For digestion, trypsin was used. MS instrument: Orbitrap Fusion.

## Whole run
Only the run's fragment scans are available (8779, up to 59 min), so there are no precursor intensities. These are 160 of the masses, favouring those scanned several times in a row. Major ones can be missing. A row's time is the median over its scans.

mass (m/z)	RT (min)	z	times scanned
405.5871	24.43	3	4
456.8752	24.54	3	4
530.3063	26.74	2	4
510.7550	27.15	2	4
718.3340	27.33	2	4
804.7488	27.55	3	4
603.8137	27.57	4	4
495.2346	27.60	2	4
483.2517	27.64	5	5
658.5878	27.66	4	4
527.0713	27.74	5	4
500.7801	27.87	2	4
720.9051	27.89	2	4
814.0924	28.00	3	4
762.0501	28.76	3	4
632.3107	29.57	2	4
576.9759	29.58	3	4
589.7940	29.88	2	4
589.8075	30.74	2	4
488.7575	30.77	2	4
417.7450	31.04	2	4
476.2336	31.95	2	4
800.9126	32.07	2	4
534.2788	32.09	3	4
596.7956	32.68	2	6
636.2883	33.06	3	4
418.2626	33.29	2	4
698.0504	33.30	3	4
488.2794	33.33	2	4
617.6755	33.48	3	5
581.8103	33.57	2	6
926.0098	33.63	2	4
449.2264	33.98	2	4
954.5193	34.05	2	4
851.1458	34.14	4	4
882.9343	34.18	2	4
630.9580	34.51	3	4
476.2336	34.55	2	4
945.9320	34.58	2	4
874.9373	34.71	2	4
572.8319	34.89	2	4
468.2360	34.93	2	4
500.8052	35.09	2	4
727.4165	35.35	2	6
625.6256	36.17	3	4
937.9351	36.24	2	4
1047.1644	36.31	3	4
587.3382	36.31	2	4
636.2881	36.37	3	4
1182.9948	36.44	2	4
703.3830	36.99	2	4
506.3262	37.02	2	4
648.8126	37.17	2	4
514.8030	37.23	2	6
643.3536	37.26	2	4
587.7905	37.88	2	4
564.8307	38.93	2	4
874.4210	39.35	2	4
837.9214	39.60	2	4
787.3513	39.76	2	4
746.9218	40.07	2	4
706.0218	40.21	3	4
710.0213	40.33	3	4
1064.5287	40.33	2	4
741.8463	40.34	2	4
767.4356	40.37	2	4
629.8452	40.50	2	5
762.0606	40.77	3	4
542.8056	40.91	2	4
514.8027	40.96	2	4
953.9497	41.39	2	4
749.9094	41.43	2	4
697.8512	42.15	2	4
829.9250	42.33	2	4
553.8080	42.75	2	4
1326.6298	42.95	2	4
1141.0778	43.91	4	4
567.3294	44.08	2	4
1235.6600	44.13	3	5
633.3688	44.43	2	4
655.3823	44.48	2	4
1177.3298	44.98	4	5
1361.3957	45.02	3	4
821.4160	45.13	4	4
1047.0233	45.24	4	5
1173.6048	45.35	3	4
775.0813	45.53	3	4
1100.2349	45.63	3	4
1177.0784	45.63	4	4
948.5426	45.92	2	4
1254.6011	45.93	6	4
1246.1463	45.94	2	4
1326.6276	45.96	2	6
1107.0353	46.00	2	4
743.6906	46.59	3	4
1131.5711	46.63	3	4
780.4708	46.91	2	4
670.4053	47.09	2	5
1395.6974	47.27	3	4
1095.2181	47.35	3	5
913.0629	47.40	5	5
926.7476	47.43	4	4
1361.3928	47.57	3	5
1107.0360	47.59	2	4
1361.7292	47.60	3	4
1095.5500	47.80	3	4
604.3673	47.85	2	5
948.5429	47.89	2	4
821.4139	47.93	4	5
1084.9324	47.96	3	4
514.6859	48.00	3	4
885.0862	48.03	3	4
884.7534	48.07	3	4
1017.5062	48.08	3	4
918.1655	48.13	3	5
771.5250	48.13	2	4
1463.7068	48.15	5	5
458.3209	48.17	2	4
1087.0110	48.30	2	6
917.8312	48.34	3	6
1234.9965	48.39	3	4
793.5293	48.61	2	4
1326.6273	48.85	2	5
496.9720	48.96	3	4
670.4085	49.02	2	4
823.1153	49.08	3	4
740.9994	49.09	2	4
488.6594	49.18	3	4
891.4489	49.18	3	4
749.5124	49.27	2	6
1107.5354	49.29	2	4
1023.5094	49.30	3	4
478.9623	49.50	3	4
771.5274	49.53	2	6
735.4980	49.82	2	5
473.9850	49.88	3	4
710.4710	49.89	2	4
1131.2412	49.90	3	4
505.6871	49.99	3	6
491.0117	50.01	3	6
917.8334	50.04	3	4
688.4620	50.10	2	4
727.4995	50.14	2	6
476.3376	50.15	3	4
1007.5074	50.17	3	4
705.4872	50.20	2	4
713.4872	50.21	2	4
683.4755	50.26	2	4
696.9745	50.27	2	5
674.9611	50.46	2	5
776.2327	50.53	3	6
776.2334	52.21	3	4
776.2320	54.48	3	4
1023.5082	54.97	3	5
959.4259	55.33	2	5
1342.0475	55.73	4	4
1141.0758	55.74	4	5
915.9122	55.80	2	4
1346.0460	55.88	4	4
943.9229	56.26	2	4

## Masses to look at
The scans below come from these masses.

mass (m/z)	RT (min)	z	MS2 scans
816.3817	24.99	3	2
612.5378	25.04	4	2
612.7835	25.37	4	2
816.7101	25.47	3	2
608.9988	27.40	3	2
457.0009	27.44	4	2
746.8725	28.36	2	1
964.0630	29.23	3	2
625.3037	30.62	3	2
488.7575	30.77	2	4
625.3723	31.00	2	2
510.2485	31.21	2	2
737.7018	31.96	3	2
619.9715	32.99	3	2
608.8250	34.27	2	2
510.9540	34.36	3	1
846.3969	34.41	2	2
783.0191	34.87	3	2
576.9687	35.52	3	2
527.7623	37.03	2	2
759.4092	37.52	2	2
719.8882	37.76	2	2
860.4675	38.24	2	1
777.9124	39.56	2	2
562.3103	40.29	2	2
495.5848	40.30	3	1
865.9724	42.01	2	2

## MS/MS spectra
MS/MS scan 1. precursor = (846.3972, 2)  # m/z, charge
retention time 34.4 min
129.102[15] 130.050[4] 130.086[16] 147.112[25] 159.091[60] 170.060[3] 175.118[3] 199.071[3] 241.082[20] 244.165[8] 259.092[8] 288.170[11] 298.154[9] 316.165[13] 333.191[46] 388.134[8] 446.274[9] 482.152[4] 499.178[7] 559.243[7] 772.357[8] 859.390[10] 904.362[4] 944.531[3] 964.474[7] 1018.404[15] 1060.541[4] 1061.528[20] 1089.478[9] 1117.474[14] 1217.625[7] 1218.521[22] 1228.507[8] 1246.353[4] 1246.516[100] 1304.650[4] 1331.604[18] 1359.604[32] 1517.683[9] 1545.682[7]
Peak labels: 147.112 y1; 333.191 y2; 446.274 y3; 944.531 y7; 1217.625 y10; 1304.650 y11; 130.050 b1; 259.092 b2; 388.134 b3; 904.362 b8; 1018.404 b9; 1117.474 b10; 559.243 b10^2; 1246.516 b11; 1359.604 b12; 1545.682 b13; 129.102 y1-18; 130.086 y1-17; 316.165 y2-17; 241.082 b2-18; 1228.507 b11-18; 1089.478 a10; 1218.521 a11; 1331.604 a12; 1517.683 a13; 159.091 Imm-W
Rank 1: [Acetyl]-SEESSADRNVEIWK
How sure: 99%

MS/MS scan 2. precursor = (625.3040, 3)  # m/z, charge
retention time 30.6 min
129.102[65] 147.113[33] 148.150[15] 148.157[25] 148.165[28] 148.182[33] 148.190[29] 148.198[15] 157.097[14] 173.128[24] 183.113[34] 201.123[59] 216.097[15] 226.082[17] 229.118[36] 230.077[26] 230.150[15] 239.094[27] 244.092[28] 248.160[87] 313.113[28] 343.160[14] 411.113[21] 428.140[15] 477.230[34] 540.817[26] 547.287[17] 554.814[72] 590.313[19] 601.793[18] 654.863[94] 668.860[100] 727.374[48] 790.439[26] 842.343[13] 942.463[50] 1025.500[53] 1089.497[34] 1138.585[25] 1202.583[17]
Peak labels: 147.113 y1; 248.160 y2; 477.230 y4; 590.313 y5; 727.374 y6; 942.463 y8; 1089.497 y9; 1202.583 y10; 601.793 y10^2; 229.118 b2; 343.160 b3; 129.102 y1-18; 230.150 y2-18; 1025.500 y9-64; 1138.585 y10-64; 201.123 a2
Rank 1: LDNESLIM[Oxidation]SQHLNDTK
How sure: 99%

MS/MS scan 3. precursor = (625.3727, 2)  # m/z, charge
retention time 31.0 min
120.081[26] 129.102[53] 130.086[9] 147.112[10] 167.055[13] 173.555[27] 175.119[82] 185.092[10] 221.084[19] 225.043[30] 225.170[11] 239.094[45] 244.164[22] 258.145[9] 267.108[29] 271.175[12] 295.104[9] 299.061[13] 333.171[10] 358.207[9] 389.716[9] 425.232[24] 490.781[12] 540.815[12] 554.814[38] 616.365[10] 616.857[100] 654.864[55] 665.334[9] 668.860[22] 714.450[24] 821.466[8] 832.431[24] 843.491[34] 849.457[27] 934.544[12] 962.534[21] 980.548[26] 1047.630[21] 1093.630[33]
Peak labels: 175.119 y1; 714.450 y6; 843.491 y7; 980.548 y8; 490.781 y8^2; 1093.630 y9; 665.334 b5; 333.171 b5^2; 389.716 b6^2; 849.457 b7; 425.232 b7^2; 962.534 b8; 271.175 y2-17; 832.431 b7-17; 821.466 a7; 934.544 a8; 616.365 parent-18^2; 616.857 parent-17^2; 267.108 int HE
Rank 1: RLHEELAILR
How sure: 99%

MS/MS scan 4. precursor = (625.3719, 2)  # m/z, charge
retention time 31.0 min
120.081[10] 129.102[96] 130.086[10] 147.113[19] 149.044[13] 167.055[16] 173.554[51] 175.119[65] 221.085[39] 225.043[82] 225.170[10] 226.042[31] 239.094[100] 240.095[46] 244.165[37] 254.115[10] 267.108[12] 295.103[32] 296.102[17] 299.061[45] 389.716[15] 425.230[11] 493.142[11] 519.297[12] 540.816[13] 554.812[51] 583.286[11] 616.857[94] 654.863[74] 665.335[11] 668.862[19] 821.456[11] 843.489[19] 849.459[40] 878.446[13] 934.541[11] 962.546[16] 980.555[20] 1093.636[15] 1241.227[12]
The same precursor as scan 3 and at about the same time. Recurring here: that scan's b6^2, b7, b7^2, b8, y1, y7, y8 and y9.
Peak labels: 175.119 y1; 843.489 y7; 980.555 y8; 1093.636 y9; 665.335 b5; 389.716 b6^2; 849.459 b7; 425.230 b7^2; 962.546 b8; 934.541 a8; 616.857 parent-17^2
Rank 1: RLHEELAILR
How sure: 99%

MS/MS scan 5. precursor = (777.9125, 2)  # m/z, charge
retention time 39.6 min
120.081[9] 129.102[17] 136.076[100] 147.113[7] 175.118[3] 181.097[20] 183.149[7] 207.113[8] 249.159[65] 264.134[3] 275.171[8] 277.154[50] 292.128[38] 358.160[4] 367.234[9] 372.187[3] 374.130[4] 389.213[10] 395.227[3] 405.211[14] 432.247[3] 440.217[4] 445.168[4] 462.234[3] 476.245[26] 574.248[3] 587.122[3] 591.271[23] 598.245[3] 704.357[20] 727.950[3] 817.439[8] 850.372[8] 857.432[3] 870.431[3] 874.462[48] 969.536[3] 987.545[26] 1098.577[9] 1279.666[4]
Peak labels: 147.113 y1; 275.171 y3; 389.213 y4; 476.245 y5; 591.271 y6; 704.357 y7; 817.439 y8; 874.462 y9; 987.545 y10; 277.154 b2; 440.217 b3; 129.102 y1-18; 372.187 y4-17; 574.248 y6-17; 857.432 y9-17; 969.536 y10-18; 1098.577 y11-17; 249.159 a2; 264.134 int YQ-28; 292.128 int YQ; 374.130 int DSNG; 405.211 int LYQ; 462.234 int YQIG; 136.076 Imm-Y
Rank 1: YLYQIGLIDSNGAK
How sure: 99%

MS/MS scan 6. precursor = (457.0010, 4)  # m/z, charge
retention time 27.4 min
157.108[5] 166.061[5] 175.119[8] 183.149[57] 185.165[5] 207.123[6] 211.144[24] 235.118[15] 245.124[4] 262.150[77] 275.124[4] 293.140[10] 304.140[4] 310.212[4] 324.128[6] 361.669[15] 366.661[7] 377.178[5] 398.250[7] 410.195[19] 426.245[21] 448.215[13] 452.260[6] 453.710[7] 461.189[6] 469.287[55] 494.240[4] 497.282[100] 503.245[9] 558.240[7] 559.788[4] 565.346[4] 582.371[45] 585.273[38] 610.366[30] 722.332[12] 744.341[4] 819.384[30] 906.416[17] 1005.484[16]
Peak labels: 175.119 y1; 262.150 y2; 377.178 y3; 448.215 y4; 585.273 y5; 293.140 y5^2; 722.332 y6; 361.669 y6^2; 819.384 y7; 410.195 y7^2; 906.416 y8; 453.710 y8^2; 1005.484 y9; 503.245 y9^2; 559.788 y10^2; 426.245 b4; 497.282 b5; 610.366 b6; 157.108 y1-18; 245.124 y2-17; 494.240 y9-18^2; 398.250 a4; 469.287 a5; 582.371 a6; 183.149 int IP-28; 207.123 int PH-28; 211.144 int IP; 235.118 int PH; 275.124 int HH; 310.212 int PIV; 324.128 int HAD; 461.189 int HHAD; 558.240 int PHHAD
Rank 1: RPTAAIPIVSPHHADSR
How sure: 99%

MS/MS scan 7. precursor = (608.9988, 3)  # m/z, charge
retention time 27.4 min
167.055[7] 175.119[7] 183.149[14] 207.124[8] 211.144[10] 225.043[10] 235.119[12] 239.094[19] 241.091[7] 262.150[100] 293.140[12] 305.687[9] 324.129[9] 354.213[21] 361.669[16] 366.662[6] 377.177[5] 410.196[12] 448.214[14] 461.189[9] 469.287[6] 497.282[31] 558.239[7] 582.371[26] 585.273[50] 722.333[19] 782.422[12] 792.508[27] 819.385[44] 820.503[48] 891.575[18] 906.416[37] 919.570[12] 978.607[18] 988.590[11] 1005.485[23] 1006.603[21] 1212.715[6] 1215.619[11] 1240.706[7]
Same neutral mass as scan 6, at another charge and at about the same time. Shared peaks include scan 6's y5, y5^2, y6, y6^2, y7, y7^2, y8 and y9.
Peak labels: 175.119 y1; 262.150 y2; 377.177 y3; 448.214 y4; 585.273 y5; 293.140 y5^2; 722.333 y6; 361.669 y6^2; 819.385 y7; 410.196 y7^2; 906.416 y8; 1005.485 y9; 1215.619 y11; 497.282 b5; 305.687 b6^2; 354.213 b7^2; 820.503 b8; 919.570 b9; 1006.603 b10; 1240.706 b12; 782.422 b15^2; 988.590 b10-18; 469.287 a5; 792.508 a8; 891.575 a9; 978.607 a10; 1212.715 a12; 183.149 int IP-28; 207.124 int PH-28; 211.144 int IP; 235.119 int PH; 324.129 int HAD; 461.189 int HHAD; 558.239 int PHHAD
Rank 1: RPTAAIPIVSPHHADSR
How sure: 99%

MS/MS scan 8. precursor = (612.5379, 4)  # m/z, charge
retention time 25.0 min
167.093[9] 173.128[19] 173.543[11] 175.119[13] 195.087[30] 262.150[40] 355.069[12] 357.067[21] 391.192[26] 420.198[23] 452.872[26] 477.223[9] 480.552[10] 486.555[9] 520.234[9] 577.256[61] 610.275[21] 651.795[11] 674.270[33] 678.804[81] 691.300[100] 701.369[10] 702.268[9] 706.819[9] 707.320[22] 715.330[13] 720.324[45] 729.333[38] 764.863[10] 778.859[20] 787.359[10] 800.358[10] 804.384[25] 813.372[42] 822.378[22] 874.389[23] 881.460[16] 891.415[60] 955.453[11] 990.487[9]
Peak labels: 175.119 y1; 262.150 y2; 391.192 y3; 520.234 y4; 577.256 y5; 691.300 y6; 804.384 y7; 891.415 y8; 990.487 y9; 195.087 b2; 420.198 b4; 678.804 b12^2; 452.872 b12^3; 729.333 b13^2; 486.555 b13^3; 778.859 b14^2; 822.378 b15^2; 674.270 y6-17; 787.359 y7-17; 874.389 y8-17; 651.795 y12-18^2; 720.324 b13-18^2; 813.372 b15-18^2; 955.453 b18-18^2; 167.093 a2
Rank 1: HGPQHSTRPENDTVSLNGEESR
How sure: 99%

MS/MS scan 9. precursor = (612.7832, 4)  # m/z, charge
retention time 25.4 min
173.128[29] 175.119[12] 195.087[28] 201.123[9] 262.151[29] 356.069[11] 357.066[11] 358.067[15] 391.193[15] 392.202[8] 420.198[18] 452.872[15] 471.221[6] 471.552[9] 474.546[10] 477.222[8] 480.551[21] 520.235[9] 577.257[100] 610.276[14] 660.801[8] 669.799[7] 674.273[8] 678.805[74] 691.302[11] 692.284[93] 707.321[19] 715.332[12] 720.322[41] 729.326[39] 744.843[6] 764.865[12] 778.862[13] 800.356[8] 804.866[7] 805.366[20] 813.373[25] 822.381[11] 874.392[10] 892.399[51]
Relative to scan 8, this peptide measures about 0.98 Da heavier. Shared peaks include scan 8's b13^2, b14^2, b15^2, y1, y2, y3, y4 and y5. Shifted by that mass: that scan's y6 to 692.284, y7 to 805.366, y8 to 892.399.
Peak labels: 175.119 y1; 262.151 y2; 391.193 y3; 520.235 y4; 577.257 y5; 692.284 y6; 805.366 y7; 892.399 y8; 195.087 b2; 420.198 b4; 678.805 b12^2; 452.872 b12^3; 729.326 b13^2; 778.862 b14^2; 822.381 b15^2; 674.273 y6-18; 874.392 y8-18; 669.799 b12-18^2; 720.322 b13-18^2; 813.373 b15-18^2; 392.202 a4; 173.128 int TV-28; 201.123 int TV
Rank 1: HGPQHSTRPENDTVSLN[Deamidated]GEESR
How sure: 99%

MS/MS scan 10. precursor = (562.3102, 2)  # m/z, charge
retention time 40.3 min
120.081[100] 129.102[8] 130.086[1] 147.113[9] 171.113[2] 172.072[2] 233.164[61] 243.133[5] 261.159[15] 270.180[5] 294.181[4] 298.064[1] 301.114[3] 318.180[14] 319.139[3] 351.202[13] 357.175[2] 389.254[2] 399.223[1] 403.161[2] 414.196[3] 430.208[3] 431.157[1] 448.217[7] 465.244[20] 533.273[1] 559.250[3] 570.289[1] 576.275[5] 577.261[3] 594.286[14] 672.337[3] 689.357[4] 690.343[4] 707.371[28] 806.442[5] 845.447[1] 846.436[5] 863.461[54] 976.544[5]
Peak labels: 147.113 y1; 294.181 y2; 351.202 y3; 465.244 y4; 594.286 y5; 707.371 y6; 806.442 y7; 863.461 y8; 976.544 y9; 261.159 b2; 318.180 b3; 129.102 y1-18; 130.086 y1-17; 448.217 y4-17; 576.275 y5-18; 577.261 y5-17; 689.357 y6-18; 690.343 y6-17; 845.447 y8-18; 846.436 y8-17; 233.164 a2; 171.113 int LG; 172.072 int NG; 243.133 int LE; 270.180 int LGV; 301.114 int ENG; 319.139 int NGF; 357.175 int LEN; 399.223 int GVLE; 414.196 int LENG; 120.081 Imm-F
Rank 1: FLGVLENGFK
How sure: 99%

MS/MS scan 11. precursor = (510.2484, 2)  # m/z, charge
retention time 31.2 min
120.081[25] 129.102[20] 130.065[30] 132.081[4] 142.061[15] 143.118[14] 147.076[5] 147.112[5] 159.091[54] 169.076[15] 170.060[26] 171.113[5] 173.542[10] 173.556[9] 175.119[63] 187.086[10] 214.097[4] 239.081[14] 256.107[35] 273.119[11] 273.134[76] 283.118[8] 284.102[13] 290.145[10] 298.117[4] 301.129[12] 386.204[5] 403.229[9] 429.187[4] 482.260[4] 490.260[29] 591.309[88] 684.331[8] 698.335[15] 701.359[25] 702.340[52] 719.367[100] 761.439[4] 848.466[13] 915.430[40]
Peak labels: 175.119 y1; 290.145 y2; 403.229 y3; 490.260 y4; 591.309 y5; 719.367 y6; 301.129 b2; 429.187 b3; 273.119 y2-17; 386.204 y3-17; 701.359 y6-18; 702.340 y6-17; 283.118 b2-18; 284.102 b2-17; 273.134 a2; 159.091 Imm-W
Rank 1: NWQTSLDR
How sure: 99%

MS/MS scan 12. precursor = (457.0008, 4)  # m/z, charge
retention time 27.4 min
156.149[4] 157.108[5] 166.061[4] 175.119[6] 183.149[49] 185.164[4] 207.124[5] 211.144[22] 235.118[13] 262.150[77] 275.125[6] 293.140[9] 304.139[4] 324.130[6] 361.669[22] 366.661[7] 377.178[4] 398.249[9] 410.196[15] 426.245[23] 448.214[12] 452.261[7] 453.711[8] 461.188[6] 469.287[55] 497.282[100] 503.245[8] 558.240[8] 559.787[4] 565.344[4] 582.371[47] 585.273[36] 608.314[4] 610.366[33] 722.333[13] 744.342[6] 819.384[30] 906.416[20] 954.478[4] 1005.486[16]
The same neutral mass as scan 7, in a different charge state and at about the same time. Recurring here: scan 7's y5, y5^2, y6, y6^2, y7, y7^2, y8 and y9.
Peak labels: 175.119 y1; 262.150 y2; 377.178 y3; 448.214 y4; 585.273 y5; 293.140 y5^2; 722.333 y6; 361.669 y6^2; 819.384 y7; 410.196 y7^2; 906.416 y8; 453.711 y8^2; 1005.486 y9; 503.245 y9^2; 559.787 y10^2; 608.314 y11^2; 426.245 b4; 497.282 b5; 610.366 b6; 157.108 y1-18; 398.249 a4; 469.287 a5; 582.371 a6; 183.149 int IP-28; 207.124 int PH-28; 211.144 int IP; 235.118 int PH; 275.125 int HH; 324.130 int HAD; 461.188 int HHAD; 558.240 int PHHAD
Rank 1: RPTAAIPIVSPHHADSR
How sure: 99%

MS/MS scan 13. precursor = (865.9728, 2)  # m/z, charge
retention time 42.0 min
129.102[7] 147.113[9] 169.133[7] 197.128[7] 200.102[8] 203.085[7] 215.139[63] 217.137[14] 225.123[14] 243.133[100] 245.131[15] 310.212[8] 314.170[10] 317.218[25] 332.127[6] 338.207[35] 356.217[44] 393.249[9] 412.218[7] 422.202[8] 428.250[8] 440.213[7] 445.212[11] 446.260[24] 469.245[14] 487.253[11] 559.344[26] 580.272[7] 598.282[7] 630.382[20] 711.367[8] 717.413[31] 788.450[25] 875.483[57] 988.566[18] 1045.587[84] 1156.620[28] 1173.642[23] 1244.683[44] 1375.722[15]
Peak labels: 147.113 y1; 317.218 y3; 446.260 y4; 559.344 y5; 630.382 y6; 717.413 y7; 788.450 y8; 875.483 y9; 988.566 y10; 1045.587 y11; 1173.642 y12; 1244.683 y13; 1375.722 y14; 243.133 b2; 356.217 b3; 487.253 b4; 129.102 y1-18; 428.250 y4-18; 1156.620 y12-17; 225.123 b2-18; 338.207 b3-18; 469.245 b4-18; 215.139 a2; 200.102 int AQ; 203.085 int MA; 217.137 int LM-28; 245.131 int LM; 314.170 int ALE
Rank 1: ELLMAQGLSASALEGLK
How sure: 99%

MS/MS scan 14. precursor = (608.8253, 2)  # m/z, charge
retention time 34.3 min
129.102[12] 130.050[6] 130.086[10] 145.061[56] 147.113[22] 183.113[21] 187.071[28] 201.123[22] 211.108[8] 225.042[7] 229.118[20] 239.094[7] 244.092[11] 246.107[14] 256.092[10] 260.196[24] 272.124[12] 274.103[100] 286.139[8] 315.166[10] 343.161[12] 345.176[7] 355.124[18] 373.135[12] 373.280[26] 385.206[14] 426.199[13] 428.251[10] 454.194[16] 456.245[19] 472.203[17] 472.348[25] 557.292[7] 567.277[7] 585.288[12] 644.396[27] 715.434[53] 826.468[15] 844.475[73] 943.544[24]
Peak labels: 147.113 y1; 260.196 y2; 373.280 y3; 472.348 y4; 644.396 y6; 715.434 y7; 844.475 y8; 943.544 y9; 145.061 b2; 274.103 b3; 129.102 y1-18; 130.086 y1-17; 826.468 y8-18; 256.092 b3-18; 246.107 a3; 187.071 int GE; 201.123 int EV-28; 211.108 int EV-18; 229.118 int EV; 244.092 int AGD; 272.124 int GDV; 286.139 int GEV; 343.161 int AGDV; 373.135 int EAGD; 385.206 int GDVL
Rank 1: SGEVEAGDVLLK
How sure: 99%

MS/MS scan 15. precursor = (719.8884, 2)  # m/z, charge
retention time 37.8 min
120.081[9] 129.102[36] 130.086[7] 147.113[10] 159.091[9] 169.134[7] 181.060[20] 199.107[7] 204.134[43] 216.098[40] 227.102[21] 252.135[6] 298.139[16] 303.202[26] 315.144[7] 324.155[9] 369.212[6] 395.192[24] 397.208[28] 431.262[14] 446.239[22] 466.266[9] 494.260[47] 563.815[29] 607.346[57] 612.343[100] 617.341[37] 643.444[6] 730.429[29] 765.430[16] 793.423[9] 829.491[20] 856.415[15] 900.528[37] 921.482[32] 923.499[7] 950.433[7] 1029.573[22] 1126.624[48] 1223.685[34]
Peak labels: 147.113 y1; 204.134 y2; 303.202 y3; 431.262 y4; 617.341 y5; 730.429 y6; 829.491 y7; 900.528 y8; 1029.573 y9; 1126.624 y10; 563.815 y10^2; 1223.685 y11; 612.343 y11^2; 216.098 b2; 129.102 y1-18; 130.086 y1-17; 199.107 int PE-28; 227.102 int PE; 298.139 int PEA; 315.144 int WQ; 324.155 int PPE; 395.192 int PPEA; 397.208 int PEAV; 494.260 int PPEAV; 607.346 int PPEAVI; 159.091 Imm-W
Rank 1: SQPPEAVIWQVGK
How sure: 99%

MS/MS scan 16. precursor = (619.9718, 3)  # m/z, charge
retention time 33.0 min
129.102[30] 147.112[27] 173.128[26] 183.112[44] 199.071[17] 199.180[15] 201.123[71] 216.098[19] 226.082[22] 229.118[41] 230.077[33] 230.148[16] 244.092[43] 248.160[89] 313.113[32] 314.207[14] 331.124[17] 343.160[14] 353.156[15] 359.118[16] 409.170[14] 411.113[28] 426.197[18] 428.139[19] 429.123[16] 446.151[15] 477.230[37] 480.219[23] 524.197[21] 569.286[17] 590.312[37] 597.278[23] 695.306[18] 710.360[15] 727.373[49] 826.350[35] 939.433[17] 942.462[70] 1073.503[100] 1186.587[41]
Relative to scan 2, the neutral mass is about 16.00 Da lighter. Recurring here: that scan's b2, b3, y1, y2, y4, y5, y6 and y8. Shifted by that mass: that scan's y9 to 1073.503, y10 to 1186.587.
Peak labels: 147.112 y1; 248.160 y2; 477.230 y4; 590.312 y5; 727.373 y6; 942.462 y8; 1073.503 y9; 1186.587 y10; 229.118 b2; 343.160 b3; 129.102 y1-18; 230.148 y2-18; 201.123 a2; 216.098 int SQ; 226.082 int NE-18; 230.077 int DN; 244.092 int NE; 313.113 int NES-18; 314.207 int SLI; 331.124 int NES; 353.156 int SQH; 359.118 int DNE; 446.151 int DNES; 480.219 int HLND
Rank 1: LDNESLIMSQHLNDTK
How sure: 99%

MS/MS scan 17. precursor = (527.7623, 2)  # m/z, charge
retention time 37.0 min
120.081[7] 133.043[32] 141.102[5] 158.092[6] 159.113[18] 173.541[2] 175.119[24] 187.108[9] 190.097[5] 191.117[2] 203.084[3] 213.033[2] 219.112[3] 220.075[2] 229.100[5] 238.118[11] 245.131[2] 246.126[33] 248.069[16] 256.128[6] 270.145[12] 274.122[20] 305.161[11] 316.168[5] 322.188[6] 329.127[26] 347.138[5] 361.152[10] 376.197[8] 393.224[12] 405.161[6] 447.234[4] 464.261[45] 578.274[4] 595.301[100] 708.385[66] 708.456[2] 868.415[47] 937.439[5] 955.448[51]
Peak labels: 175.119 y1; 322.188 y2; 393.224 y3; 464.261 y4; 595.301 y5; 708.385 y6; 868.415 y7; 955.448 y8; 187.108 b2; 347.138 b3; 158.092 y1-17; 305.161 y2-17; 376.197 y3-17; 447.234 y4-17; 578.274 y5-17; 937.439 y8-18; 329.127 b3-18; 159.113 a2; 191.117 int AF-28; 203.084 int MA; 219.112 int AF; 220.075 int SC[Carbamidomethyl]-28; 245.131 int LM; 246.126 int C[Carbamidomethyl]L-28; 248.069 int SC[Carbamidomethyl]; 274.122 int C[Carbamidomethyl]L; 316.168 int LMA; 361.152 int SC[Carbamidomethyl]L; 405.161 int C[Carbamidomethyl]LM; 120.081 Imm-F; 133.043 Imm-C(cam)
Rank 1: VSC[Carbamidomethyl]LMAAFR
How sure: 99%

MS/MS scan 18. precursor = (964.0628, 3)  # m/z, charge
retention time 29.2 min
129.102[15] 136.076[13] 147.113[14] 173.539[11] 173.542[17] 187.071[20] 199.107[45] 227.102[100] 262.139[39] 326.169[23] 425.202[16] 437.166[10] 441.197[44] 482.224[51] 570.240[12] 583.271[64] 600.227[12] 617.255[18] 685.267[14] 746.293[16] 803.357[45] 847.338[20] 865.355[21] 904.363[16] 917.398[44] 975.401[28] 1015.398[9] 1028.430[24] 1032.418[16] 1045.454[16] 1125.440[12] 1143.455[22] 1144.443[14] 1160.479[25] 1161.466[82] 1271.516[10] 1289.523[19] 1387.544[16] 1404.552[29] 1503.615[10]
Peak labels: 147.113 y1; 262.139 y2; 425.202 y3; 482.224 y4; 583.271 y5; 803.357 y7; 917.398 y8; 1045.454 y9; 1160.479 y10; 1289.523 y11; 1404.552 y12; 1503.615 y13; 865.355 y15^2; 617.255 b6; 746.293 b7; 847.338 b8; 904.363 b9; 975.401 b10; 1032.418 b11; 1161.466 b12; 1387.544 b14; 129.102 y1-18; 1028.430 y9-17; 1271.516 y11-18; 227.102 b2-17; 600.227 b6-17; 1015.398 b11-17; 1143.455 b12-18; 1144.443 b12-17; 187.071 int GE; 326.169 int PEV; 437.166 int TGYD; 441.197 int PEVD; 570.240 int PEVDE; 685.267 int PEVDED; 136.076 Imm-Y
Rank 1: KDDSGNETGAGEPEVDEDQNGYTGYDK
How sure: 99%

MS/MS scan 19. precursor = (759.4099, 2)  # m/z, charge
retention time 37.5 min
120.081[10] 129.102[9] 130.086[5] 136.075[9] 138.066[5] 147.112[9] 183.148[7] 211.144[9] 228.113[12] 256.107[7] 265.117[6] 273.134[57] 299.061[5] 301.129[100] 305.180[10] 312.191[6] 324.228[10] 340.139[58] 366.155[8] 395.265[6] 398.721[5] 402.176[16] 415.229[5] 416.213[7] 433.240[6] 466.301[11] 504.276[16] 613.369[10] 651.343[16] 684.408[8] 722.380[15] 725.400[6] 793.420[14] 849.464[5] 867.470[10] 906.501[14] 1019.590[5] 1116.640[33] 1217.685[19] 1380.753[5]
Peak labels: 147.112 y1; 305.180 y3; 433.240 y4; 504.276 y5; 651.343 y6; 722.380 y7; 793.420 y8; 906.501 y9; 1019.590 y10; 1116.640 y11; 1217.685 y12; 1380.753 y13; 301.129 b2; 402.176 b3; 725.400 b6; 398.721 b7^2; 867.470 b8; 129.102 y1-18; 130.086 y1-17; 415.229 y4-18; 416.213 y4-17; 849.464 b8-18; 273.134 a2; 183.148 int PL-28; 211.144 int PL; 265.117 int YT; 312.191 int TPL; 324.228 int PLL; 395.265 int PLLA; 466.301 int PLLAA; 613.369 int PLLAAF; 120.081 Imm-F; 136.075 Imm-Y
Rank 1: HYTPLLAAFAQSAK
How sure: 99%

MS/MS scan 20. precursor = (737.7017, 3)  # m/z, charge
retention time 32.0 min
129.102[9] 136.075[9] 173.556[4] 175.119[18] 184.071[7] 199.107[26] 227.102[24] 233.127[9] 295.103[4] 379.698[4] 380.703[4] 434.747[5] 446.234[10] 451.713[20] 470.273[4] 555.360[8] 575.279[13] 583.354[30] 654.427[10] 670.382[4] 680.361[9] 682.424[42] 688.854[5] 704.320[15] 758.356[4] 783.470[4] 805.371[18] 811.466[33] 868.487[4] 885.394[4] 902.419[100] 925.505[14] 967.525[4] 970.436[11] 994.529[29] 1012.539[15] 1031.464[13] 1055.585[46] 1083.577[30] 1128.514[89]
Peak labels: 175.119 y1; 446.234 y4; 575.279 y5; 704.320 y6; 805.371 y7; 902.419 y8; 451.713 y8^2; 1031.464 y9; 1128.514 y10; 470.273 b4; 583.354 b5; 682.424 b6; 811.466 b7; 868.487 b8; 434.747 b8^2; 925.505 b9; 1012.539 b10; 1083.577 b11; 885.394 y8-17; 994.529 b10-18; 555.360 a5; 654.427 a6; 783.470 a7; 1055.585 a11; 199.107 int PT; 227.102 int PE
Rank 1: RLEALVEGGSAPEPTEEEAAR
How sure: 99%

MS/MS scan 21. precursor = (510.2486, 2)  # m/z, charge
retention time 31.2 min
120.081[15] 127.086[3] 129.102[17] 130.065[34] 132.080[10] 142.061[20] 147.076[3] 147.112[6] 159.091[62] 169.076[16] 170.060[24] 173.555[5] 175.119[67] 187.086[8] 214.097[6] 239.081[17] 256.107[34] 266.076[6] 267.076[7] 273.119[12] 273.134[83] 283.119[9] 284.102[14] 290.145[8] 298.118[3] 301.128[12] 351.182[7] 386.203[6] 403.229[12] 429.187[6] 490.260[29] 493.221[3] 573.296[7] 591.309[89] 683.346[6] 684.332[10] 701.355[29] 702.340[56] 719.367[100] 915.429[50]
Same precursor as scan 11 and at about the same time. Shared peaks include scan 11's b2, b3, y1, y2, y3, y4, y5 and y6.
Peak labels: 175.119 y1; 290.145 y2; 403.229 y3; 490.260 y4; 591.309 y5; 719.367 y6; 301.128 b2; 429.187 b3; 273.119 y2-17; 386.203 y3-17; 573.296 y5-18; 701.355 y6-18; 702.340 y6-17; 351.182 y6-18^2; 283.119 b2-18; 284.102 b2-17; 273.134 a2; 159.091 Imm-W
Rank 1: NWQTSLDR
How sure: 99%

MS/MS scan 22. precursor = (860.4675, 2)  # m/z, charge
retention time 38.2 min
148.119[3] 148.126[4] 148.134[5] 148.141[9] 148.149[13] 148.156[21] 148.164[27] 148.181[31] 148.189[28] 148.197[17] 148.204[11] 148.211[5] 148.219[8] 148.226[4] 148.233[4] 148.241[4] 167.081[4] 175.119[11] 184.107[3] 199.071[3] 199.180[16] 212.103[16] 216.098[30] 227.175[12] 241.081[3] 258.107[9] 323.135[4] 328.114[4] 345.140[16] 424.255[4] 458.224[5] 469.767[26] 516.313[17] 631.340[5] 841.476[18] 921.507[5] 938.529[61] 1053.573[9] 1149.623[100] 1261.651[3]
Peak labels: 175.119 y1; 516.313 y4; 631.340 y5; 841.476 y7; 938.529 y8; 469.767 y8^2; 1149.623 y10; 227.175 b2; 921.507 y8-17; 1261.651 y11-17; 424.255 b4-18; 199.180 a2; 184.107 int PN-28; 212.103 int PN; 216.098 int SQ; 258.107 int QE; 345.140 int SQE; 458.224 int LSQE
Rank 1: LLSQEPNPPIDEVIR
How sure: 99%

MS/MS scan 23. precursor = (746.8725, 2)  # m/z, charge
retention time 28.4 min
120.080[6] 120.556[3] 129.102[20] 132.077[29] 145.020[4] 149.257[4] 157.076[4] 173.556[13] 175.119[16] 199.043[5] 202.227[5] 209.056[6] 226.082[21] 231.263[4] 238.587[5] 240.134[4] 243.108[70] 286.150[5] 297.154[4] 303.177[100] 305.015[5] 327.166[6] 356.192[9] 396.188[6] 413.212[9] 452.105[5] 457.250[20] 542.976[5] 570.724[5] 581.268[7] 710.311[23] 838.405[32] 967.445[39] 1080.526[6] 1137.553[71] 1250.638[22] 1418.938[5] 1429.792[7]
Peak labels: 175.119 y1; 303.177 y2; 581.268 y4; 710.311 y5; 838.405 y6; 967.445 y7; 1080.526 y8; 1137.553 y9; 1250.638 y10; 243.108 b2; 356.192 b3; 413.212 b4; 286.150 y2-17; 226.082 b2-17; 396.188 b4-17
Rank 1: NQLGIEKEYDQR
How sure: 99%

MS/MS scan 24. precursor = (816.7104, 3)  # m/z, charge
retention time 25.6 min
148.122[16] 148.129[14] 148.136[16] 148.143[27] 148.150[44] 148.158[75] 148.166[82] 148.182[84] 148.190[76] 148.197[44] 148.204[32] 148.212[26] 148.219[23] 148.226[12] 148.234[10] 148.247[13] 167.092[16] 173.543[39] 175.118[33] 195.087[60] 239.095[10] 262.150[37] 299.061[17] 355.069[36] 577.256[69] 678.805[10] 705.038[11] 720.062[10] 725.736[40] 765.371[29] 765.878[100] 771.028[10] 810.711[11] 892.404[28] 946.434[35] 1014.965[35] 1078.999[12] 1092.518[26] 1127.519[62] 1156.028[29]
Same neutral mass as scan 9, in a different charge state and at about the same time. Shared peaks include scan 9's b2, b12^2, y1, y2, y5 and y8.
Peak labels: 175.118 y1; 262.150 y2; 577.256 y5; 892.404 y8; 1092.518 y10; 946.434 y17^2; 1014.965 y18^2; 1078.999 y19^2; 1156.028 y21^2; 195.087 b2; 1127.519 b10; 678.805 b12^2; 167.092 a2; 810.711 parent-18^3
Rank 1: HGPQHSTRPENDTVSLN[Deamidated]GEESR
How sure: 98%

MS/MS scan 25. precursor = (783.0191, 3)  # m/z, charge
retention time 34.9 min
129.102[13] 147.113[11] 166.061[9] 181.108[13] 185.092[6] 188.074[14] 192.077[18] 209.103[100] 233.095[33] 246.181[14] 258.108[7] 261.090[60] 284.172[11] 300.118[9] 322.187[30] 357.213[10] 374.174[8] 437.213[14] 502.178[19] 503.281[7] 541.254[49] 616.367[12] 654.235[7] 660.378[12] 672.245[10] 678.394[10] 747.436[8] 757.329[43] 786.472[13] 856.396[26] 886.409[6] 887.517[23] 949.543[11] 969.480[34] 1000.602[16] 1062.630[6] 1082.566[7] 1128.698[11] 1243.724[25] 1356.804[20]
Peak labels: 147.113 y1; 284.172 y2; 541.254 y4; 757.329 y6; 856.396 y7; 969.480 y8; 1082.566 y9; 886.409 y16^2; 261.090 b2; 374.174 b3; 129.102 y1-18; 233.095 a2; 300.118 int SDP; 502.178 int PSDSD
Rank 1: MELSDPSDSDSTILVSEPC[Carbamidomethyl]HK
How sure: 99%
Likely co-fragmented peptide: AHIDKLTGILQEVK [z=2] - 209.103 b2; 246.181 y2; 322.187 b3; 437.213 b4; 503.281 y4; 616.367 y5; 678.394 b6; 786.472 y7; 887.517 y8; 949.543 b9; 1000.602 y9; 1062.630 b10; 1128.698 y10; 1243.724 y11; 1356.804 y12

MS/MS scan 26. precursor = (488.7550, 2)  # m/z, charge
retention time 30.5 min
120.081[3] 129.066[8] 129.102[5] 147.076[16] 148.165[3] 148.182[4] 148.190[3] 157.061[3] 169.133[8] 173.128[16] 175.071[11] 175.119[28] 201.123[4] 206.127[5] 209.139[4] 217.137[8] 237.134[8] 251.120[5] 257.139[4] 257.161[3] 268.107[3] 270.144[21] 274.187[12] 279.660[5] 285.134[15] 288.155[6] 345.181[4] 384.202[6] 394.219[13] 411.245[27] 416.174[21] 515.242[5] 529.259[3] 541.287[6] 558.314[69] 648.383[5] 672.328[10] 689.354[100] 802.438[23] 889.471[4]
Peak labels: 175.119 y1; 274.187 y2; 411.245 y3; 558.314 y4; 279.660 y4^2; 689.354 y5; 345.181 y5^2; 802.438 y6; 889.471 y7; 175.071 b2; 288.155 b3; 257.161 y2-17; 394.219 y3-17; 541.287 y4-17; 672.328 y5-17; 157.061 b2-18; 270.144 b3-18; 147.076 a2; 173.128 int SI-28; 201.123 int SI; 209.139 int HV-28; 237.134 int HV; 257.139 int FH-28; 285.134 int FH; 384.202 int FHV; 416.174 int MFH; 515.242 int MFHV; 529.259 int IMFH; 120.081 Imm-F
Rank 1: SSIMFHVR
How sure: 99%

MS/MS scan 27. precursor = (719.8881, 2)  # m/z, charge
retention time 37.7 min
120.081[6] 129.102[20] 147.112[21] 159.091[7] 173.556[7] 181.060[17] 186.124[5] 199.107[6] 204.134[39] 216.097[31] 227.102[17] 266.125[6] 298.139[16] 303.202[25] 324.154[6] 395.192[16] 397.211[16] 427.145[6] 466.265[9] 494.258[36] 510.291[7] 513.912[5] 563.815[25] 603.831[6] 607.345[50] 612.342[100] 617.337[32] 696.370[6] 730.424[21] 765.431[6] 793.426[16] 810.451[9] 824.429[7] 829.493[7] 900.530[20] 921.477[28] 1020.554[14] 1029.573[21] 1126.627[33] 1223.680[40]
The same precursor as scan 15 and at about the same time. Recurring here: scan 15's y6, y7, y8, y9, y10, y10^2, y11 and y11^2.
Peak labels: 147.112 y1; 204.134 y2; 303.202 y3; 617.337 y5; 730.424 y6; 829.493 y7; 900.530 y8; 1029.573 y9; 1126.627 y10; 563.815 y10^2; 1223.680 y11; 612.342 y11^2; 216.097 b2; 129.102 y1-18; 186.124 y2-18; 603.831 y11-17^2; 199.107 int PE-28; 227.102 int PE; 298.139 int PEA; 324.154 int PPE; 395.192 int PPEA; 494.258 int PPEAV; 510.291 int PEAVI; 607.345 int PPEAVI; 696.370 int PEAVIW; 159.091 Imm-W
Rank 1: SQPPEAVIWQVGK
How sure: 99%

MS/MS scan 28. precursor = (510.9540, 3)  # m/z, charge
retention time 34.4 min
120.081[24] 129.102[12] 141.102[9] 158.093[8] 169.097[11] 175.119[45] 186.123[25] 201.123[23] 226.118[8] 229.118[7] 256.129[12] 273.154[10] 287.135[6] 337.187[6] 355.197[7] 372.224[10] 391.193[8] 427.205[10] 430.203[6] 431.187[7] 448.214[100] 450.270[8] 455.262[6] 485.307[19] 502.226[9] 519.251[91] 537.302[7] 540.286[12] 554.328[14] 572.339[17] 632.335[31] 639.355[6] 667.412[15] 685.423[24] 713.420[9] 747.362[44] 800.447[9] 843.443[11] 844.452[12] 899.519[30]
Peak labels: 175.119 y1; 391.193 y3; 448.214 y4; 519.251 y5; 632.335 y6; 747.362 y7; 372.224 b3; 485.307 b4; 572.339 b5; 685.423 b6; 899.519 b8; 158.093 y1-17; 287.135 y2-17; 430.203 y4-18; 431.187 y4-17; 502.226 y5-17; 169.097 b2-18; 355.197 b3-17; 554.328 b5-18; 667.412 b6-18; 201.123 int IS; 229.118 int DL; 273.154 int SK[Carbamidomethyl]
Rank 1: VSK[Carbamidomethyl]ISLVDLAGSER
How sure: 45%
Other candidates: [Carbamidomethyl]-VSKISLVDLAGSER, probability 25%; something else, probability 30%

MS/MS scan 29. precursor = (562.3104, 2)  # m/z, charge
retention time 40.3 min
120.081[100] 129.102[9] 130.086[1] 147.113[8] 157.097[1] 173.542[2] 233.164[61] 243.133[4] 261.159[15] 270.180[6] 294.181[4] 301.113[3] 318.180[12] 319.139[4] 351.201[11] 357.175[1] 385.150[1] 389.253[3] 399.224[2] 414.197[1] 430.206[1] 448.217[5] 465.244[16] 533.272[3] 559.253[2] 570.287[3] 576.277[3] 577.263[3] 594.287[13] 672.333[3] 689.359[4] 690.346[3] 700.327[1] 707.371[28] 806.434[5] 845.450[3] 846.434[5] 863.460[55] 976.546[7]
The same precursor as scan 10 and at about the same time. Recurring here: that scan's y2, y3, y4, y5, y6, y7, y8 and y9.
Peak labels: 147.113 y1; 294.181 y2; 351.201 y3; 465.244 y4; 594.287 y5; 707.371 y6; 806.434 y7; 863.460 y8; 976.546 y9; 261.159 b2; 318.180 b3; 129.102 y1-18; 130.086 y1-17; 448.217 y4-17; 576.277 y5-18; 577.263 y5-17; 689.359 y6-18; 690.346 y6-17; 845.450 y8-18; 846.434 y8-17; 233.164 a2; 157.097 int GV; 243.133 int LE; 270.180 int LGV; 301.113 int ENG; 319.139 int NGF; 357.175 int LEN; 399.224 int GVLE; 414.197 int LENG; 120.081 Imm-F
Rank 1: FLGVLENGFK
How sure: 99%

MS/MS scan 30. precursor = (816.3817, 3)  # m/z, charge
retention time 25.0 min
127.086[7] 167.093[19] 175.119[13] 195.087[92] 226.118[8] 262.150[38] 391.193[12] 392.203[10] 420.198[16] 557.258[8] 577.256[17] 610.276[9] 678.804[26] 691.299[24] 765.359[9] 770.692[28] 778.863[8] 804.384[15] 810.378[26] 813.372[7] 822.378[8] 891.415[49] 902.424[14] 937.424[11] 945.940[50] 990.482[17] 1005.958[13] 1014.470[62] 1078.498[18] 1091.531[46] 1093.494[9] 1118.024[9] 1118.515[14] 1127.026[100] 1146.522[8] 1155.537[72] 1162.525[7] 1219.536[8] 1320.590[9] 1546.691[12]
Same neutral mass as scan 8, at another charge and at about the same time. The peaks in common include that scan's y1, y2, y3, y5, y6, y7, y8 and y9.
Peak labels: 175.119 y1; 262.150 y2; 391.193 y3; 577.256 y5; 691.299 y6; 804.384 y7; 891.415 y8; 990.482 y9; 1091.531 y10; 1320.590 y12; 1546.691 y14; 902.424 y16^2; 945.940 y17^2; 1014.470 y18^2; 1078.498 y19^2; 1127.026 y20^2; 1155.537 y21^2; 770.692 y21^3; 195.087 b2; 420.198 b4; 557.258 b5; 678.804 b12^2; 778.863 b14^2; 822.378 b15^2; 1093.494 b20^2; 937.424 y17-17^2; 1005.958 y18-17^2; 1118.024 y20-18^2; 1118.515 y20-17^2; 1146.522 y21-18^2; 813.372 b15-18^2; 167.093 a2; 392.203 a4; 810.378 parent-18^3; 226.118 int PQ
Rank 1: HGPQHSTRPENDTVSLNGEESR
How sure: 99%

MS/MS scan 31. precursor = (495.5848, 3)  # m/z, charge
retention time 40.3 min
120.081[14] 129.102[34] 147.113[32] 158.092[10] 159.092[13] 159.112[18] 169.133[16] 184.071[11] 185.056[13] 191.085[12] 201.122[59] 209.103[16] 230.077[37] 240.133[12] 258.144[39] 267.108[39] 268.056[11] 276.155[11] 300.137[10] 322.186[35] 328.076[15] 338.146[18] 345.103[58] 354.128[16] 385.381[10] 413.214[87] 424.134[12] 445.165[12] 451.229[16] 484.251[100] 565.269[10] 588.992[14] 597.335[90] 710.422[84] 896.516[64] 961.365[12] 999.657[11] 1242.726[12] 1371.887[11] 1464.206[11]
Peak labels: 147.113 y1; 276.155 y2; 413.214 y3; 484.251 y4; 597.335 y5; 710.422 y6; 896.516 y8; 230.077 b2; 345.103 b3; 129.102 y1-18; 258.144 y2-18; 328.076 b3-17; 209.103 int AH; 267.108 int HE; 322.186 int LAH; 338.146 int AHE; 451.229 int LAHE
Rank 1: NDDIMSVLLAHEK
How sure: 99%

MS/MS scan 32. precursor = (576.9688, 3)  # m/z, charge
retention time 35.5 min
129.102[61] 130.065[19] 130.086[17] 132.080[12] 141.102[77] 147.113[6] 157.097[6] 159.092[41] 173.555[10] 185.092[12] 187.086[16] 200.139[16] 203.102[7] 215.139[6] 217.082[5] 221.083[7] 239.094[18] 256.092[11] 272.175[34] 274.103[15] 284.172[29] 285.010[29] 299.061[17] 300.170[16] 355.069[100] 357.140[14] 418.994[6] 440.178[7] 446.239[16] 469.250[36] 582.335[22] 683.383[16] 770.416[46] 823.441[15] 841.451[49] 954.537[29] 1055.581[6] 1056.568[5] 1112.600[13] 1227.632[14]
Peak labels: 147.113 y1; 284.172 y2; 469.250 y4; 582.335 y5; 683.383 y6; 770.416 y7; 841.451 y8; 954.537 y9; 1055.581 y10; 1112.600 y11; 1227.632 y12; 300.170 b2; 129.102 y1-18; 130.086 y1-17; 823.441 y8-18; 272.175 a2; 185.092 int TT-18; 203.102 int TT; 215.139 int TL; 217.082 int TD; 256.092 int TDG-18; 274.103 int TDG; 159.092 Imm-W
Rank 1: IWTTDGTLASTLGQHK
How sure: 99%

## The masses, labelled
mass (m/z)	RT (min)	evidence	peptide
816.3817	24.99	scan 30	HGPQHSTRPENDTVSLNGEESR
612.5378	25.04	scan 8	HGPQHSTRPENDTVSLNGEESR
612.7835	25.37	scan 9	HGPQHSTRPENDTVSLN[Deamidated]GEESR
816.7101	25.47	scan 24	HGPQHSTRPENDTVSLN[Deamidated]GEESR
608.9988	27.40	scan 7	RPTAAIPIVSPHHADSR
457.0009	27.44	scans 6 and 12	RPTAAIPIVSPHHADSR
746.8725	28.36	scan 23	NQLGIEKEYDQR
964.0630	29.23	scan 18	KDDSGNETGAGEPEVDEDQNGYTGYDK
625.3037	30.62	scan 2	LDNESLIM[Oxidation]SQHLNDTK
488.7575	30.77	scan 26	SSIMFHVR
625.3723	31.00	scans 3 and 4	RLHEELAILR
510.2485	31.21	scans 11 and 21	NWQTSLDR
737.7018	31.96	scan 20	RLEALVEGGSAPEPTEEEAAR
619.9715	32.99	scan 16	LDNESLIMSQHLNDTK
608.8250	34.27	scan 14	SGEVEAGDVLLK
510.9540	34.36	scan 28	VSK[Carbamidomethyl]ISLVDLAGSER (only a guess)
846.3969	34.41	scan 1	[Acetyl]-SEESSADRNVEIWK
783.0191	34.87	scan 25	MELSDPSDSDSTILVSEPC[Carbamidomethyl]HK
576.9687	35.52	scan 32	IWTTDGTLASTLGQHK
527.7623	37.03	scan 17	VSC[Carbamidomethyl]LMAAFR
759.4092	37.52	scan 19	HYTPLLAAFAQSAK
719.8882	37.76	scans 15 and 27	SQPPEAVIWQVGK
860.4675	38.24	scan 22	LLSQEPNPPIDEVIR
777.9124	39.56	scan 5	YLYQIGLIDSNGAK
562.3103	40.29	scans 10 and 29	FLGVLENGFK
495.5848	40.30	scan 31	NDDIMSVLLAHEK
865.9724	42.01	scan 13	ELLMAQGLSASALEGLK